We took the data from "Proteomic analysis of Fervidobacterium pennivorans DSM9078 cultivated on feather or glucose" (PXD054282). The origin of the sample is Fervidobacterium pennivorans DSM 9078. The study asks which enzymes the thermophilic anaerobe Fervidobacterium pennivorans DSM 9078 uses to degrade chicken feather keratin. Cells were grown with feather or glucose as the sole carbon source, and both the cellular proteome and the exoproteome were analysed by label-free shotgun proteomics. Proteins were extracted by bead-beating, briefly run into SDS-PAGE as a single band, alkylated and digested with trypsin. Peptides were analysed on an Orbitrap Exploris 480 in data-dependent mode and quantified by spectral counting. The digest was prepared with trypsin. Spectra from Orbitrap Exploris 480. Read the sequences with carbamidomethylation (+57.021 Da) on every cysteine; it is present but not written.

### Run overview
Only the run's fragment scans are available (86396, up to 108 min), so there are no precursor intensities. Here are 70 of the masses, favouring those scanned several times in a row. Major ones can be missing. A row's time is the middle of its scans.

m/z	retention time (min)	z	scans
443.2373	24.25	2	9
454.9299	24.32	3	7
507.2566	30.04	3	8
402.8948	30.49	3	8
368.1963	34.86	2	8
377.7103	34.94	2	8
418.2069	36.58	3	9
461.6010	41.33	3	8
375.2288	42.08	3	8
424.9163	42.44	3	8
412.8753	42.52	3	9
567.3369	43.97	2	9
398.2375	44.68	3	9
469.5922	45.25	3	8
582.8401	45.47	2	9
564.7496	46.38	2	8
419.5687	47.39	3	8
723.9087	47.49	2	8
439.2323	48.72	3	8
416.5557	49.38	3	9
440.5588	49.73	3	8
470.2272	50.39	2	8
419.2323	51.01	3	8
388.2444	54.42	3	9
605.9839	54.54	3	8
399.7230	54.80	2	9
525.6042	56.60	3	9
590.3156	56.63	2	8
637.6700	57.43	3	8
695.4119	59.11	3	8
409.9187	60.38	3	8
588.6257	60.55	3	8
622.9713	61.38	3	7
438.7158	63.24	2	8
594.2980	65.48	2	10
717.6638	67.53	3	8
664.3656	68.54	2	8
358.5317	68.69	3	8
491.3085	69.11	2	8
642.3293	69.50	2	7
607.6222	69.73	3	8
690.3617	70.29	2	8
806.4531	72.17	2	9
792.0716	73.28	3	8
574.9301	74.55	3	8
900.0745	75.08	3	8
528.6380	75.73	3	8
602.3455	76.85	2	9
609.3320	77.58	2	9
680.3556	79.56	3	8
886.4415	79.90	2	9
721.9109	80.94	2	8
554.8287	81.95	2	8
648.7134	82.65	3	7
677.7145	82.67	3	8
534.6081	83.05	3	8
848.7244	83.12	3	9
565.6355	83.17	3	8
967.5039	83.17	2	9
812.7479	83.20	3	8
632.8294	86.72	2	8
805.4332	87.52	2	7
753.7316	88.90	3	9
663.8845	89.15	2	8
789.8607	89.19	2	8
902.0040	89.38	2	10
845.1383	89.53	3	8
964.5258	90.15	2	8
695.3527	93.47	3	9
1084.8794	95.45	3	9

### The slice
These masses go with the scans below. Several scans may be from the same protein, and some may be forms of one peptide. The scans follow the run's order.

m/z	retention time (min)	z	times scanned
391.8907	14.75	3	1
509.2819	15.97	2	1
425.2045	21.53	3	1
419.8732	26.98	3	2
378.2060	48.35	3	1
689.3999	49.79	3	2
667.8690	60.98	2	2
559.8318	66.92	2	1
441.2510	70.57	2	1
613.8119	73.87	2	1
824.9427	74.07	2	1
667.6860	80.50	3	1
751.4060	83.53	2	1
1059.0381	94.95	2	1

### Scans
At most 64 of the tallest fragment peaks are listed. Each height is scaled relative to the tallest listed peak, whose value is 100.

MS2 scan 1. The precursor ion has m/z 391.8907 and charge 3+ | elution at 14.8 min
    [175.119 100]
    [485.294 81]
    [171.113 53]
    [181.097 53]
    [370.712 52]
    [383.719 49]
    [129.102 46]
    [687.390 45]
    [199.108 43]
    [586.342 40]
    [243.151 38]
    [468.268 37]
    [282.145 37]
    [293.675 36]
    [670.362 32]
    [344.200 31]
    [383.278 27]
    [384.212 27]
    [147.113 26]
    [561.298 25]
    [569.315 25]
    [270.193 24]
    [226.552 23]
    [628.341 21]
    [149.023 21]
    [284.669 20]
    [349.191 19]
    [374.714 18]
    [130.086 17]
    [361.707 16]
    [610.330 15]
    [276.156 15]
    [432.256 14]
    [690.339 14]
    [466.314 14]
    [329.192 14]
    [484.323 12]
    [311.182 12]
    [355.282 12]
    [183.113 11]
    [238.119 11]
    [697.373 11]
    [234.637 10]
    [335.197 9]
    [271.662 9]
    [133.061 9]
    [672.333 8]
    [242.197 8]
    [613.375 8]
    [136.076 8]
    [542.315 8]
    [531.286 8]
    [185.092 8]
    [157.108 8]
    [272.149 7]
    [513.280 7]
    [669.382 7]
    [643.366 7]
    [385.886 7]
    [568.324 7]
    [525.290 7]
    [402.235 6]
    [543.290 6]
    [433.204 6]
Top candidate: RILTEEERK (confidence 0.99)
Protein: 2-amino-4-hydroxy-6-hydroxymethyldihydropteridine diphosphokinase (Ferpe_2027, H9UEY1)
Peak identities: 129.10 [y1-H2O], 130.09 [y1-NH3], 147.11 [y1], 242.20 [a2], 270.19 [b2], 272.15 [y4-H2O++], 355.28 [a3], 383.28 [b3], 385.89 [prec-H2O+++], 432.26 [y3], 466.31 [b4-H2O], 484.32 [b4], 543.29 [y4-H2O], 561.30 [y4], 672.33 [y5-H2O], 690.34 [y5]

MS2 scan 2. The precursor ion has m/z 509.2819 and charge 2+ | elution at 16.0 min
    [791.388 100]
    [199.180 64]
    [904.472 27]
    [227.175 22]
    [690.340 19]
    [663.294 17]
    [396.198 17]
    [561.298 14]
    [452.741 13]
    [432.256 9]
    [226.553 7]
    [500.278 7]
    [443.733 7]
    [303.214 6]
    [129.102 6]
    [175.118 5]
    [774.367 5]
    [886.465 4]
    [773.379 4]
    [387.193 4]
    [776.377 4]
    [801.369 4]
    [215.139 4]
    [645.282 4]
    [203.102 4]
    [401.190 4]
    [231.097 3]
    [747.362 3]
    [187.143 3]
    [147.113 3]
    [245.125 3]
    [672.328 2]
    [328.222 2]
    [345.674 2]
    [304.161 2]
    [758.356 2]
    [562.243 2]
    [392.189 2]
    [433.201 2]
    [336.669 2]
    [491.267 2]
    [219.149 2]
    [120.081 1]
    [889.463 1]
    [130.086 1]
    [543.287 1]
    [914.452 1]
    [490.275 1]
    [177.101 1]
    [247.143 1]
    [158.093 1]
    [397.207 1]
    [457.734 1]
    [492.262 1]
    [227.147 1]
Against scan 1, the neutral mass is about 156.10 Da lighter. Shared peaks include that scan's y1, y3, y4 and y5. Moved by the same mass: that scan's b3 to 227.18 (b2 here), b4 to 328.22 (b3 here).
Top candidate: ILTEEERK (confidence 0.99)
Protein: 2-amino-4-hydroxy-6-hydroxymethyldihydropteridine diphosphokinase (Ferpe_2027, H9UEY1)
Peak identities: 129.10 [y1-H2O], 130.09 [y1-NH3], 147.11 [y1], 187.14 [internal LT-CO], 199.18 [a2], 203.10 [internal TE-CO], 215.14 [internal LT], 227.18 [b2], 231.10 [internal TE], 303.21 [y2], 328.22 [b3], 336.67 [y5-H2O++], 345.67 [y5++], 387.19 [y6-H2O++], 396.20 [y6++], 432.26 [y3], 443.73 [y7-H2O++], 452.74 [y7++], 500.28 [prec-H2O++], 543.29 [y4-H2O], 561.30 [y4], 672.33 [y5-H2O], 690.34 [y5], 773.38 [y6-H2O], 774.37 [y6-NH3], 791.39 [y6], 886.47 [y7-H2O], 904.47 [y7]

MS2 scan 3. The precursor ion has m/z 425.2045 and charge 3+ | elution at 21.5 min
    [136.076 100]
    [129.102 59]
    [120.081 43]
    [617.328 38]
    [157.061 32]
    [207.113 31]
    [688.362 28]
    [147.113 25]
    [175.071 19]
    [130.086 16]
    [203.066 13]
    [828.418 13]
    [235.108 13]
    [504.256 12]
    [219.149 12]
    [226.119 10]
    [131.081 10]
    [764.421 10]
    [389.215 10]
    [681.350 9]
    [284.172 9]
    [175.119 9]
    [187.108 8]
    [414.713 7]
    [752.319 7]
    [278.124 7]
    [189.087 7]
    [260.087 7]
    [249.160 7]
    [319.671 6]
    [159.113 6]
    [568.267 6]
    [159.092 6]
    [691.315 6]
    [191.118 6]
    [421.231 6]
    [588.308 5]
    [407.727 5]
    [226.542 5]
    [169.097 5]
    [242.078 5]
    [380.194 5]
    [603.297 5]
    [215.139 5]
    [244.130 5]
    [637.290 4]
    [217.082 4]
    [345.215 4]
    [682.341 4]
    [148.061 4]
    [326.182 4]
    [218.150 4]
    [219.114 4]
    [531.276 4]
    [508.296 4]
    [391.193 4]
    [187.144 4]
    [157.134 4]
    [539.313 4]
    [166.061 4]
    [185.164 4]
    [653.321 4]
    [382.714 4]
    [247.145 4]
Top candidate: SDGSVFLM[Oxidation]HHK (confidence 0.99)
Protein: 2-amino-4-hydroxy-6-hydroxymethyldihydropteridine diphosphokinase (Ferpe_2027, H9UEY1)
Peak identities: 120.08 [imm F], 129.10 [y1-H2O], 130.09 [y1-NH3], 147.11 [y1], 175.07 [a2], 203.07 [b2], 226.12 [internal GSV-H2O], 242.08 [b3-H2O], 244.13 [internal GSV], 260.09 [b3], 284.17 [y2], 382.71 [y6-CH4SO++], 414.71 [y6++], 421.23 [y3], 568.27 [y4], 681.35 [y5], 764.42 [y6-CH4SO], 828.42 [y6]

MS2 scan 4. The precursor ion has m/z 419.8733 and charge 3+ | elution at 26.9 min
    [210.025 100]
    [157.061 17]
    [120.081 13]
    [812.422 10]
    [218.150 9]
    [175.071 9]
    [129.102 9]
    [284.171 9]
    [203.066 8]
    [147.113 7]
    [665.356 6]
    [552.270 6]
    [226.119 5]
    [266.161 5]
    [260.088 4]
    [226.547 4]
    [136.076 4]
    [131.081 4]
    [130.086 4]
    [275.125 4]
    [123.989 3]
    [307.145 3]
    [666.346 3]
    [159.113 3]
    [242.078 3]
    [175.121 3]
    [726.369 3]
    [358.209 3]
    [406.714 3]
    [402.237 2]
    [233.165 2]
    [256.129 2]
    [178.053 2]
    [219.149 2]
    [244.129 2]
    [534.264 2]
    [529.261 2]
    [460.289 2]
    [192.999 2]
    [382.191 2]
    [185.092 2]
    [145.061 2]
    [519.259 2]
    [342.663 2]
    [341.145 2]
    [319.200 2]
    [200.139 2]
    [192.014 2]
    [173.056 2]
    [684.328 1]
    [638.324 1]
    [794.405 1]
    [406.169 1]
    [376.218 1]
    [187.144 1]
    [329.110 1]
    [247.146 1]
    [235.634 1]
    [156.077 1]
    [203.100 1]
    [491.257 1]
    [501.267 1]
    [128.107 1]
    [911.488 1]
Compared with scan 3, this peptide measures about 15.99 Da lighter. The peaks in common include that scan's b2, b3, y1 and y2. Moved by the same mass, divided by the ion's charge: that scan's y4 to 552.27, y5 to 665.36, y6 to 812.42, y6++ to 406.71.
Top candidate: SDGSVFLMHHK (confidence 0.99)
Protein: 2-amino-4-hydroxy-6-hydroxymethyldihydropteridine diphosphokinase (Ferpe_2027, H9UEY1)
Peak identities: 120.08 [imm F], 129.10 [y1-H2O], 130.09 [y1-NH3], 147.11 [y1], 175.07 [a2], 203.07 [b2], 226.12 [internal GSV-H2O], 242.08 [b3-H2O], 244.13 [internal GSV], 260.09 [b3], 266.16 [y2-H2O], 284.17 [y2], 329.11 [b4-H2O], 382.19 [internal LMH], 406.71 [y6++], 491.26 [y8-NH3++], 529.26 [internal FLMH], 534.26 [y4-H2O], 552.27 [y4], 665.36 [y5], 812.42 [y6], 911.49 [y7]

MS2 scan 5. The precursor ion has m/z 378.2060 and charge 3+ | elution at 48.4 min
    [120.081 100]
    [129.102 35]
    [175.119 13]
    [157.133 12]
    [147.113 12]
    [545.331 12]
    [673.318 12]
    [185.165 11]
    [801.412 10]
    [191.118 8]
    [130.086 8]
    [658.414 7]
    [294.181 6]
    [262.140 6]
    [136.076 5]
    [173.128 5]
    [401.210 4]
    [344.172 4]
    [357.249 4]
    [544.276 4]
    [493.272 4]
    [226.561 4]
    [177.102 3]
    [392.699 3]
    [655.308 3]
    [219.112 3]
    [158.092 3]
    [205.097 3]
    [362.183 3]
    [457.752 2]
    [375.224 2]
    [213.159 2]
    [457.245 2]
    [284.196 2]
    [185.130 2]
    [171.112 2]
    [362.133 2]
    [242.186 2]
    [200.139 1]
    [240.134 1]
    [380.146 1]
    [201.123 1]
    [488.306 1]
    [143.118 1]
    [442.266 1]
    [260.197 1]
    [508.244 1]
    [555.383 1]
Top candidate: FALKESYFK (confidence 0.99)
Protein: 2-amino-4-hydroxy-6-hydroxymethyldihydropteridine diphosphokinase (Ferpe_2027, H9UEY1)
Peak identities: 120.08 [imm F], 129.10 [y1-H2O], 130.09 [y1-NH3], 136.08 [imm Y], 147.11 [y1], 157.13 [internal AL-CO], 185.13 [internal AL], 191.12 [a2], 219.11 [b2], 242.19 [internal LK], 294.18 [y2], 362.13 [internal ESY-H2O], 380.15 [internal ESY], 392.70 [y6-NH3++], 401.21 [y6++], 442.27 [internal ALKE], 457.25 [y3], 457.75 [y7++], 493.27 [y8++], 544.28 [y4], 655.31 [y5-H2O], 673.32 [y5], 801.41 [y6]

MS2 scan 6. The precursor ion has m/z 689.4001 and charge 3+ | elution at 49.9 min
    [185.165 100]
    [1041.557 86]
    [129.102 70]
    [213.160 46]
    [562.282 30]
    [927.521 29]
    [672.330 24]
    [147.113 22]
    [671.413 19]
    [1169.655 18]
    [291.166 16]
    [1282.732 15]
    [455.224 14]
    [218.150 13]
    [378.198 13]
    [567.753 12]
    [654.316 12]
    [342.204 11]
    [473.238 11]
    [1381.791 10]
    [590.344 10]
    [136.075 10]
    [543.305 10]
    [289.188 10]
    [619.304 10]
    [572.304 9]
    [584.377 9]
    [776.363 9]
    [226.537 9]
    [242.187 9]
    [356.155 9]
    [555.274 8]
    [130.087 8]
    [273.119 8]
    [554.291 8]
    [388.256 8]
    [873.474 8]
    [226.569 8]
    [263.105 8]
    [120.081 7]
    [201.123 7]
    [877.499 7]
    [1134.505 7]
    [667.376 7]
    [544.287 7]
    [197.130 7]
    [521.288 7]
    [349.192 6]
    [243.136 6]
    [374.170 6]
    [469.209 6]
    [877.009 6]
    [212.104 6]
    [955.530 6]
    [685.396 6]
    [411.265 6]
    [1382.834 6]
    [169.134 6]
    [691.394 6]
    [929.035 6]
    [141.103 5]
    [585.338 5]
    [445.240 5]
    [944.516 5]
Top candidate: no peptide assigned

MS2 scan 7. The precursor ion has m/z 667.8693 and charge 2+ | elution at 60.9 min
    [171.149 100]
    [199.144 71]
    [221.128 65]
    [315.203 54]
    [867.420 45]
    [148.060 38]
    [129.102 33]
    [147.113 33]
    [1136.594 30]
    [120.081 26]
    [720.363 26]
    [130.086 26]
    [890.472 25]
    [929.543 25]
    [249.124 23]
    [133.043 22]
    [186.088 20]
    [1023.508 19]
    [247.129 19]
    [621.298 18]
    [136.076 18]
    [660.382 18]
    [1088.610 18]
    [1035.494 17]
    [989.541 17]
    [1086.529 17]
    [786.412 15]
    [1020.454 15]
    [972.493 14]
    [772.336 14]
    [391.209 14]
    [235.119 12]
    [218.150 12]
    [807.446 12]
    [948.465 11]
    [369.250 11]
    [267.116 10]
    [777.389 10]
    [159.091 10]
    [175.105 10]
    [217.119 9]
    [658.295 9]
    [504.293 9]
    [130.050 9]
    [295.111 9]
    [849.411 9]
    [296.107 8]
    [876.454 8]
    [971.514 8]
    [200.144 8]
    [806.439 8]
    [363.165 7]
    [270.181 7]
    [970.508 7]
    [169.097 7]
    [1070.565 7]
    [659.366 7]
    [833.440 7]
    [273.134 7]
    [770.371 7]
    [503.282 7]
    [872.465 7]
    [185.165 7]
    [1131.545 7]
Top candidate: unassigned

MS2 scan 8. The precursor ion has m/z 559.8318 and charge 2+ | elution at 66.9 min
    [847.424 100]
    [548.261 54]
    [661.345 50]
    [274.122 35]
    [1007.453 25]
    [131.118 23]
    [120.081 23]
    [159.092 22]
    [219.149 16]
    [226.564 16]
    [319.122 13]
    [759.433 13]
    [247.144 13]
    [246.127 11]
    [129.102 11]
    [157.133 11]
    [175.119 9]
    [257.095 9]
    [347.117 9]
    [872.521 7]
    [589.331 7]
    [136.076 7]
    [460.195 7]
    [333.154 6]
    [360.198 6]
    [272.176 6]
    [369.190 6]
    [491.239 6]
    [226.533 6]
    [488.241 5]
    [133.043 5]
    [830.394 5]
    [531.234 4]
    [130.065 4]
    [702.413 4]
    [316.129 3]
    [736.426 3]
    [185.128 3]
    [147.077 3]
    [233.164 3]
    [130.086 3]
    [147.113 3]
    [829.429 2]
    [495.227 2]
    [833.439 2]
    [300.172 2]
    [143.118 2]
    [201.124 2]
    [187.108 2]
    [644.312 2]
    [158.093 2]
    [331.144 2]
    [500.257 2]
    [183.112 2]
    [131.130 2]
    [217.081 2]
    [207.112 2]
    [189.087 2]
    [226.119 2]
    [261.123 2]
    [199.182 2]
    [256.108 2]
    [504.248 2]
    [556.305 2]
Top candidate: VFIGIGTNLGK (confidence 0.90)
Protein: 2-amino-4-hydroxy-6-hydroxymethyldihydropteridine diphosphokinase (Ferpe_2027, H9UEY1)
Peak identities: 120.08 [imm F], 129.10 [y1-H2O], 130.09 [y1-NH3], 147.11 [y1], 187.11 [y2-NH3], 219.15 [a2], 247.14 [b2], 589.33 [y6], 702.41 [y7], 759.43 [y8], 872.52 [y9]
Another precursor seems to contribute: ICWLGMGQR, 2+, precursor 560.77. Ions: 175.12 [y1], 274.12 [b2], 360.20 [y3], 491.24 [y4], 548.26 [y5], 661.35 [y6], 847.42 [y7], 1007.45 [y8]

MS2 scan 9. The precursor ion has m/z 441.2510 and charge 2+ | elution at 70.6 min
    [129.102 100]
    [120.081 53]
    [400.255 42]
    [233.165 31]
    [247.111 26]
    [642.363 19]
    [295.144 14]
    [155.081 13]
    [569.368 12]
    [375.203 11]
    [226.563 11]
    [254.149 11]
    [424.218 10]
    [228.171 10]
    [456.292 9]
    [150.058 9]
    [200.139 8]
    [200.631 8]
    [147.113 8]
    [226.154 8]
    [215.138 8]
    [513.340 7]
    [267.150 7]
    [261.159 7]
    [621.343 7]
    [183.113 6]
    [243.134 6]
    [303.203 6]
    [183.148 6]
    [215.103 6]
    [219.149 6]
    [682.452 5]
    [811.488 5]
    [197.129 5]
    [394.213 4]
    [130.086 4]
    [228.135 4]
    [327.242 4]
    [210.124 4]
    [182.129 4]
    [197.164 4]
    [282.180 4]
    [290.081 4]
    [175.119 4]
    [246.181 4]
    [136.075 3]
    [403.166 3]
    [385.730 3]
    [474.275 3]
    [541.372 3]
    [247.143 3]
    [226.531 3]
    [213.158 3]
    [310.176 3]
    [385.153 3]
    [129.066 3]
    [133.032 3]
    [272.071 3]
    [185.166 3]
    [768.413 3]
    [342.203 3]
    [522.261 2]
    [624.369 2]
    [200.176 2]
Top candidate: IFFVKPM (confidence 0.90)
Protein: 2-amino-4-hydroxy-6-hydroxymethyldihydropteridine diphosphokinase (Ferpe_2027, H9UEY1)
Peak identities: 120.08 [imm F], 150.06 [y1], 233.17 [a2], 247.11 [y2], 261.16 [b2], 375.20 [y3], 394.21 [internal FFV], 474.28 [y4], 621.34 [y5], 768.41 [y6]

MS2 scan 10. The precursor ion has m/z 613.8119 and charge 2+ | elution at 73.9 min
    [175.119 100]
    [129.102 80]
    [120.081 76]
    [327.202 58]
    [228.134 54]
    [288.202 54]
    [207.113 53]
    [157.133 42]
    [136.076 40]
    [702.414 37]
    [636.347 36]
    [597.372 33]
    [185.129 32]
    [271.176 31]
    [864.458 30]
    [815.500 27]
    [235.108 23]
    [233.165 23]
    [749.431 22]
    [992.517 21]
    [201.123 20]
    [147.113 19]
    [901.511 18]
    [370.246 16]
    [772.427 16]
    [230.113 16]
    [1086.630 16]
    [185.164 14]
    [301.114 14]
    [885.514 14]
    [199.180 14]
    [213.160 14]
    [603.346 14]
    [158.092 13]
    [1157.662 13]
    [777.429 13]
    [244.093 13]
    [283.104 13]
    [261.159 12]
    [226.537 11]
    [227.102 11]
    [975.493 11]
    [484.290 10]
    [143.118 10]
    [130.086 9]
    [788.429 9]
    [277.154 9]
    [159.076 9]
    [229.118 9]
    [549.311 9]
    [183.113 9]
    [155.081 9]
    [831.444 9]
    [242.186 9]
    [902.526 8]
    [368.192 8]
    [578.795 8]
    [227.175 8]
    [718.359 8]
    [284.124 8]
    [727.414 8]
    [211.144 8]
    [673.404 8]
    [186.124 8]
Top candidate: SFQDISFLNR (confidence 0.98)
Protein: 2-amino-4-hydroxy-6-hydroxymethyldihydropteridine diphosphokinase (Ferpe_2027, H9UEY1)
Peak identities: 120.08 [imm F], 158.09 [y1-NH3], 175.12 [y1], 207.11 [a2], 235.11 [b2], 549.31 [y4], 636.35 [y5], 749.43 [y6], 864.46 [y7], 975.49 [y8-NH3], 992.52 [y8]

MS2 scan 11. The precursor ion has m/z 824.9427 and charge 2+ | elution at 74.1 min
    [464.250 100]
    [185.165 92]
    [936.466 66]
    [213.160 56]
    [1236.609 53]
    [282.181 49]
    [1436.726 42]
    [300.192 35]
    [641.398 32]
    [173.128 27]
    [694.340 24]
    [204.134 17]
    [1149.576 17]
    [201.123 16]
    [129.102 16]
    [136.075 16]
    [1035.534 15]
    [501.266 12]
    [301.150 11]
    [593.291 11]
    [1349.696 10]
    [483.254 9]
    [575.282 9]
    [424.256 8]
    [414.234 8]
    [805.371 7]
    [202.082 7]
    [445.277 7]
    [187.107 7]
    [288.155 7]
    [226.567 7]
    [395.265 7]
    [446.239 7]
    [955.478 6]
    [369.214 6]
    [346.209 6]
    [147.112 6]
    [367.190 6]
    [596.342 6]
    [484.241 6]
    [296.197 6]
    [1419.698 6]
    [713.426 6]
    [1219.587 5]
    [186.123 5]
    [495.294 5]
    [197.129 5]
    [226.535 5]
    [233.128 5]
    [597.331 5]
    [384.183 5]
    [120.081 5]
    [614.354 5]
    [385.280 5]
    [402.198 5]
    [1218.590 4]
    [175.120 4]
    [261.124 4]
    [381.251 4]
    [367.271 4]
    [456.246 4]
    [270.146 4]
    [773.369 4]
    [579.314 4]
Top candidate: IVSISNVIETEPYGK (confidence 0.99)
Protein: 2-amino-4-hydroxy-6-hydroxymethyldihydropteridine diphosphokinase (Ferpe_2027, H9UEY1)
Peak identities: 129.10 [y1-H2O], 136.08 [imm Y], 147.11 [y1], 173.13 [internal SI-CO], 185.17 [a2], 186.12 [y2-H2O], 187.11 [y2-NH3], 201.12 [internal SI], 202.08 [internal SN], 204.13 [y2], 213.16 [b2], 233.13 [internal PY-CO], 261.12 [internal PY], 270.15 [internal SIS-H2O], 282.18 [b3-H2O], 288.16 [internal SIS], 300.19 [b3], 301.15 [internal SNV], 395.27 [b4-H2O], 402.20 [internal SISN], 414.23 [internal ISNV], 446.24 [y4-H2O], 456.25 [internal NVIE], 464.25 [y4], 593.29 [y5], 596.34 [b6-H2O], 614.35 [b6], 694.34 [y6], 805.37 [y7-H2O], 936.47 [y8], 1035.53 [y9], 1149.58 [y10], 1218.59 [y11-H2O], 1219.59 [y11-NH3], 1236.61 [y11], 1349.70 [y12], 1419.70 [y13-NH3], 1436.73 [y13]

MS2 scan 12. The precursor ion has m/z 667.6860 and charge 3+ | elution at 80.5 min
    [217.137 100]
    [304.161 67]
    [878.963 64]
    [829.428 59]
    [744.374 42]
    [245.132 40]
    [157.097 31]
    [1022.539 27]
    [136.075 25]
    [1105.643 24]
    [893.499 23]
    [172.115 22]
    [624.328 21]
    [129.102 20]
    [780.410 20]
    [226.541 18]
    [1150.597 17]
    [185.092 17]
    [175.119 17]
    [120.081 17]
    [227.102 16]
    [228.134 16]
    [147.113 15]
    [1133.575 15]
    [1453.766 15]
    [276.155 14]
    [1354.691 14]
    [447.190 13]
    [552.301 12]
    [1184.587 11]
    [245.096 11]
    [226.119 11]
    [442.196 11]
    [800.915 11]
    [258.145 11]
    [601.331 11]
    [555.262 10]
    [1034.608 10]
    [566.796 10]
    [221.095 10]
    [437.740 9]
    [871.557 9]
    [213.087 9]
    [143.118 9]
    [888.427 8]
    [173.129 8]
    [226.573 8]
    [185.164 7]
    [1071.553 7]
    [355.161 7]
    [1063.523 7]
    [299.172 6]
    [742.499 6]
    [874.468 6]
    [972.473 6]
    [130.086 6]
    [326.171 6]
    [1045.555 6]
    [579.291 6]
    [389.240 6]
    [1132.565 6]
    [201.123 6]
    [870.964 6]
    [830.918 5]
Top candidate: MIVGLGNDIVDISRVDER (confidence 0.90)
Protein: 2-amino-4-hydroxy-6-hydroxymethyldihydropteridine diphosphokinase (Ferpe_2027, H9UEY1)
Peak identities: 129.10 [internal VG-CO], 157.10 [internal VG], 173.13 [internal IS-CO], 175.12 [y1], 201.12 [internal IS], 217.14 [a2], 228.13 [internal GLG], 245.13 [b2], 304.16 [y2], 437.74 [y7++], 601.33 [y10++], 744.37 [y13++], 800.92 [y14++], 829.43 [y15++], 874.47 [y7], 878.96 [y16++], 972.47 [y8-NH3]
Another precursor seems to contribute: SPQELLDYIEK, 2+, precursor 667.84. Ions: 147.11 [y1], 185.09 [b2], 276.16 [y2], 389.24 [y3], 442.20 [b4], 552.30 [y4], 780.41 [y6], 893.50 [y7], 1022.54 [y8], 1150.60 [y9]

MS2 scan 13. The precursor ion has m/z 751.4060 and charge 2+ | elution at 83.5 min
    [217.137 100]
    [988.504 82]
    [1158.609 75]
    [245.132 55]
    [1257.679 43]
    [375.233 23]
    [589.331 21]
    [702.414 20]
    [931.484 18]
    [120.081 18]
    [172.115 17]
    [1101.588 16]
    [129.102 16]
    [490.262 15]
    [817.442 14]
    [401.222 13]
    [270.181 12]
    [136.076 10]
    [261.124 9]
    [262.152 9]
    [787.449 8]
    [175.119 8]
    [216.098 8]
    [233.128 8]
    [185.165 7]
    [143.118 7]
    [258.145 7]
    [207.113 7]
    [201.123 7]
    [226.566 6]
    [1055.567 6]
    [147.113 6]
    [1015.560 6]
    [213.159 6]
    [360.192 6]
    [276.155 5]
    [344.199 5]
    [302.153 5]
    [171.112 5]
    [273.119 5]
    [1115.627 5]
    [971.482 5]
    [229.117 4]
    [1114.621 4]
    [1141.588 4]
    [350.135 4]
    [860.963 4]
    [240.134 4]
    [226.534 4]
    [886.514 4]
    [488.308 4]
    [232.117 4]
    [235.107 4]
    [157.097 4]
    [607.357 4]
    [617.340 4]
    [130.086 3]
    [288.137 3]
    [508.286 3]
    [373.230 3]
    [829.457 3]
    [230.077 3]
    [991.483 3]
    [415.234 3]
Compared with scan 12, the neutral mass is about 499.24 Da lighter. The peaks in common include scan 12's b2 and y1. Shifted by that mass: that scan's y7 to 375.23 (y3 here).
Top candidate: MIVGLGNDIVDISR (confidence 0.99)
Protein: 2-amino-4-hydroxy-6-hydroxymethyldihydropteridine diphosphokinase (Ferpe_2027, H9UEY1)
Peak identities: 129.10 [internal VG-CO], 143.12 [internal GL-CO], 157.10 [internal VG], 171.11 [internal GL], 175.12 [y1], 185.17 [internal IV-CO], 201.12 [internal IS], 213.16 [internal IV], 217.14 [a2], 229.12 [internal DI], 230.08 [internal ND], 245.13 [b2], 262.15 [y2], 270.18 [internal IVG], 344.20 [b3], 375.23 [y3], 401.22 [b4], 490.26 [y4], 589.33 [y5], 702.41 [y6], 817.44 [y7], 931.48 [y8], 971.48 [y9-NH3], 988.50 [y9], 1101.59 [y10], 1141.59 [y11-NH3], 1158.61 [y11], 1257.68 [y12]
Another precursor seems to contribute: NTGLVEVPMGITLR, 2+, precursor 750.42. Ions: 216.10 [b2], 273.12 [b3], 787.45 [y7], 886.51 [y8], 1015.56 [y9], 1114.62 [y10]

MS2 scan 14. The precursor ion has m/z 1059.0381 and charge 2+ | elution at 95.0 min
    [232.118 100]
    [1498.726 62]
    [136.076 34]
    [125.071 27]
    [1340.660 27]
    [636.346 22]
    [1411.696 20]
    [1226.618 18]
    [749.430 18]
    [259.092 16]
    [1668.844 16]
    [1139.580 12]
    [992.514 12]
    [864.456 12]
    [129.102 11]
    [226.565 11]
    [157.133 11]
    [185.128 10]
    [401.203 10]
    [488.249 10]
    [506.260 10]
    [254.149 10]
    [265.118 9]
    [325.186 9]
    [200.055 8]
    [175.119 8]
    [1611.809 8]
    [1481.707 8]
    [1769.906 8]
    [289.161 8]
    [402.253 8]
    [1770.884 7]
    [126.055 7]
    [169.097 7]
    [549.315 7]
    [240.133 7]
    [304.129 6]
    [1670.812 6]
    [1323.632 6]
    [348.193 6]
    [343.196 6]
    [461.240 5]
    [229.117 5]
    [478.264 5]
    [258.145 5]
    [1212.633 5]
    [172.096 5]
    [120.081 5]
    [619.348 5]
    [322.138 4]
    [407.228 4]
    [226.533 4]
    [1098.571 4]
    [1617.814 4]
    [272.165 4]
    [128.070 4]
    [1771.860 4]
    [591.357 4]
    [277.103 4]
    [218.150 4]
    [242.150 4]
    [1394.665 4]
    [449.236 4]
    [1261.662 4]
Against scan 10, the neutral mass is about 890.45 Da heavier. Recurring here: that scan's y1, y4, y5, y6, y7 and y8.
Top candidate: ALYTGISANSFQDISFLNR (confidence 0.99)
Protein: 2-amino-4-hydroxy-6-hydroxymethyldihydropteridine diphosphokinase (Ferpe_2027, H9UEY1)
Peak identities: 120.08 [imm F], 136.08 [imm Y], 157.13 [a2], 175.12 [y1], 185.13 [b2], 229.12 [internal DI], 240.13 [internal GIS-H2O], 258.15 [internal GIS], 265.12 [internal YT], 289.16 [y2], 304.13 [internal YTG-H2O], 322.14 [internal YTG], 348.19 [b3], 449.24 [b4], 478.26 [a5], 488.25 [b5-H2O], 506.26 [b5], 549.32 [y4], 619.35 [b6], 636.35 [y5], 749.43 [y6], 864.46 [y7], 992.51 [y8], 1139.58 [y9], 1226.62 [y10], 1323.63 [y11-NH3], 1340.66 [y11], 1394.67 [y12-NH3], 1411.70 [y12], 1498.73 [y13], 1611.81 [y14], 1668.84 [y15]

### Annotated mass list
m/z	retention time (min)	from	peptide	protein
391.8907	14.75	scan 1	RILTEEERK	2-amino-4-hydroxy-6-hydroxymethyldihydropteridine diphosphokinase (H9UEY1)
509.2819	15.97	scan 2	ILTEEERK	2-amino-4-hydroxy-6-hydroxymethyldihydropteridine diphosphokinase (H9UEY1)
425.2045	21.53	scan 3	SDGSVFLM[Oxidation]HHK	2-amino-4-hydroxy-6-hydroxymethyldihydropteridine diphosphokinase (H9UEY1)
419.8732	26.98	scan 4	SDGSVFLMHHK	2-amino-4-hydroxy-6-hydroxymethyldihydropteridine diphosphokinase (H9UEY1)
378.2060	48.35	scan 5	FALKESYFK	2-amino-4-hydroxy-6-hydroxymethyldihydropteridine diphosphokinase (H9UEY1)
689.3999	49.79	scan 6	no label	-
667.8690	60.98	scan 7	no label	-
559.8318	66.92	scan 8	VFIGIGTNLGK	2-amino-4-hydroxy-6-hydroxymethyldihydropteridine diphosphokinase (H9UEY1)
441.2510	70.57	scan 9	IFFVKPM	2-amino-4-hydroxy-6-hydroxymethyldihydropteridine diphosphokinase (H9UEY1)
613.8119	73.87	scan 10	SFQDISFLNR	2-amino-4-hydroxy-6-hydroxymethyldihydropteridine diphosphokinase (H9UEY1)
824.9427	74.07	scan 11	IVSISNVIETEPYGK	2-amino-4-hydroxy-6-hydroxymethyldihydropteridine diphosphokinase (H9UEY1)
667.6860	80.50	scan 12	MIVGLGNDIVDISRVDER	2-amino-4-hydroxy-6-hydroxymethyldihydropteridine diphosphokinase (H9UEY1)
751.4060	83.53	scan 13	MIVGLGNDIVDISR	2-amino-4-hydroxy-6-hydroxymethyldihydropteridine diphosphokinase (H9UEY1)
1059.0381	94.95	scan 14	ALYTGISANSFQDISFLNR	2-amino-4-hydroxy-6-hydroxymethyldihydropteridine diphosphokinase (H9UEY1)

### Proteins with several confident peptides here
- Scans 1, 2, 3, 4, 5, 8, 9, 10, 11, 12, 13 and 14: 11 peptides of 2-amino-4-hydroxy-6-hydroxymethyldihydropteridine diphosphokinase (Ferpe_2027, H9UEY1). These scans cover residues 1-18, 22-30, 45-83, 118-128, 146-160 and 234-240 of its 278 residues.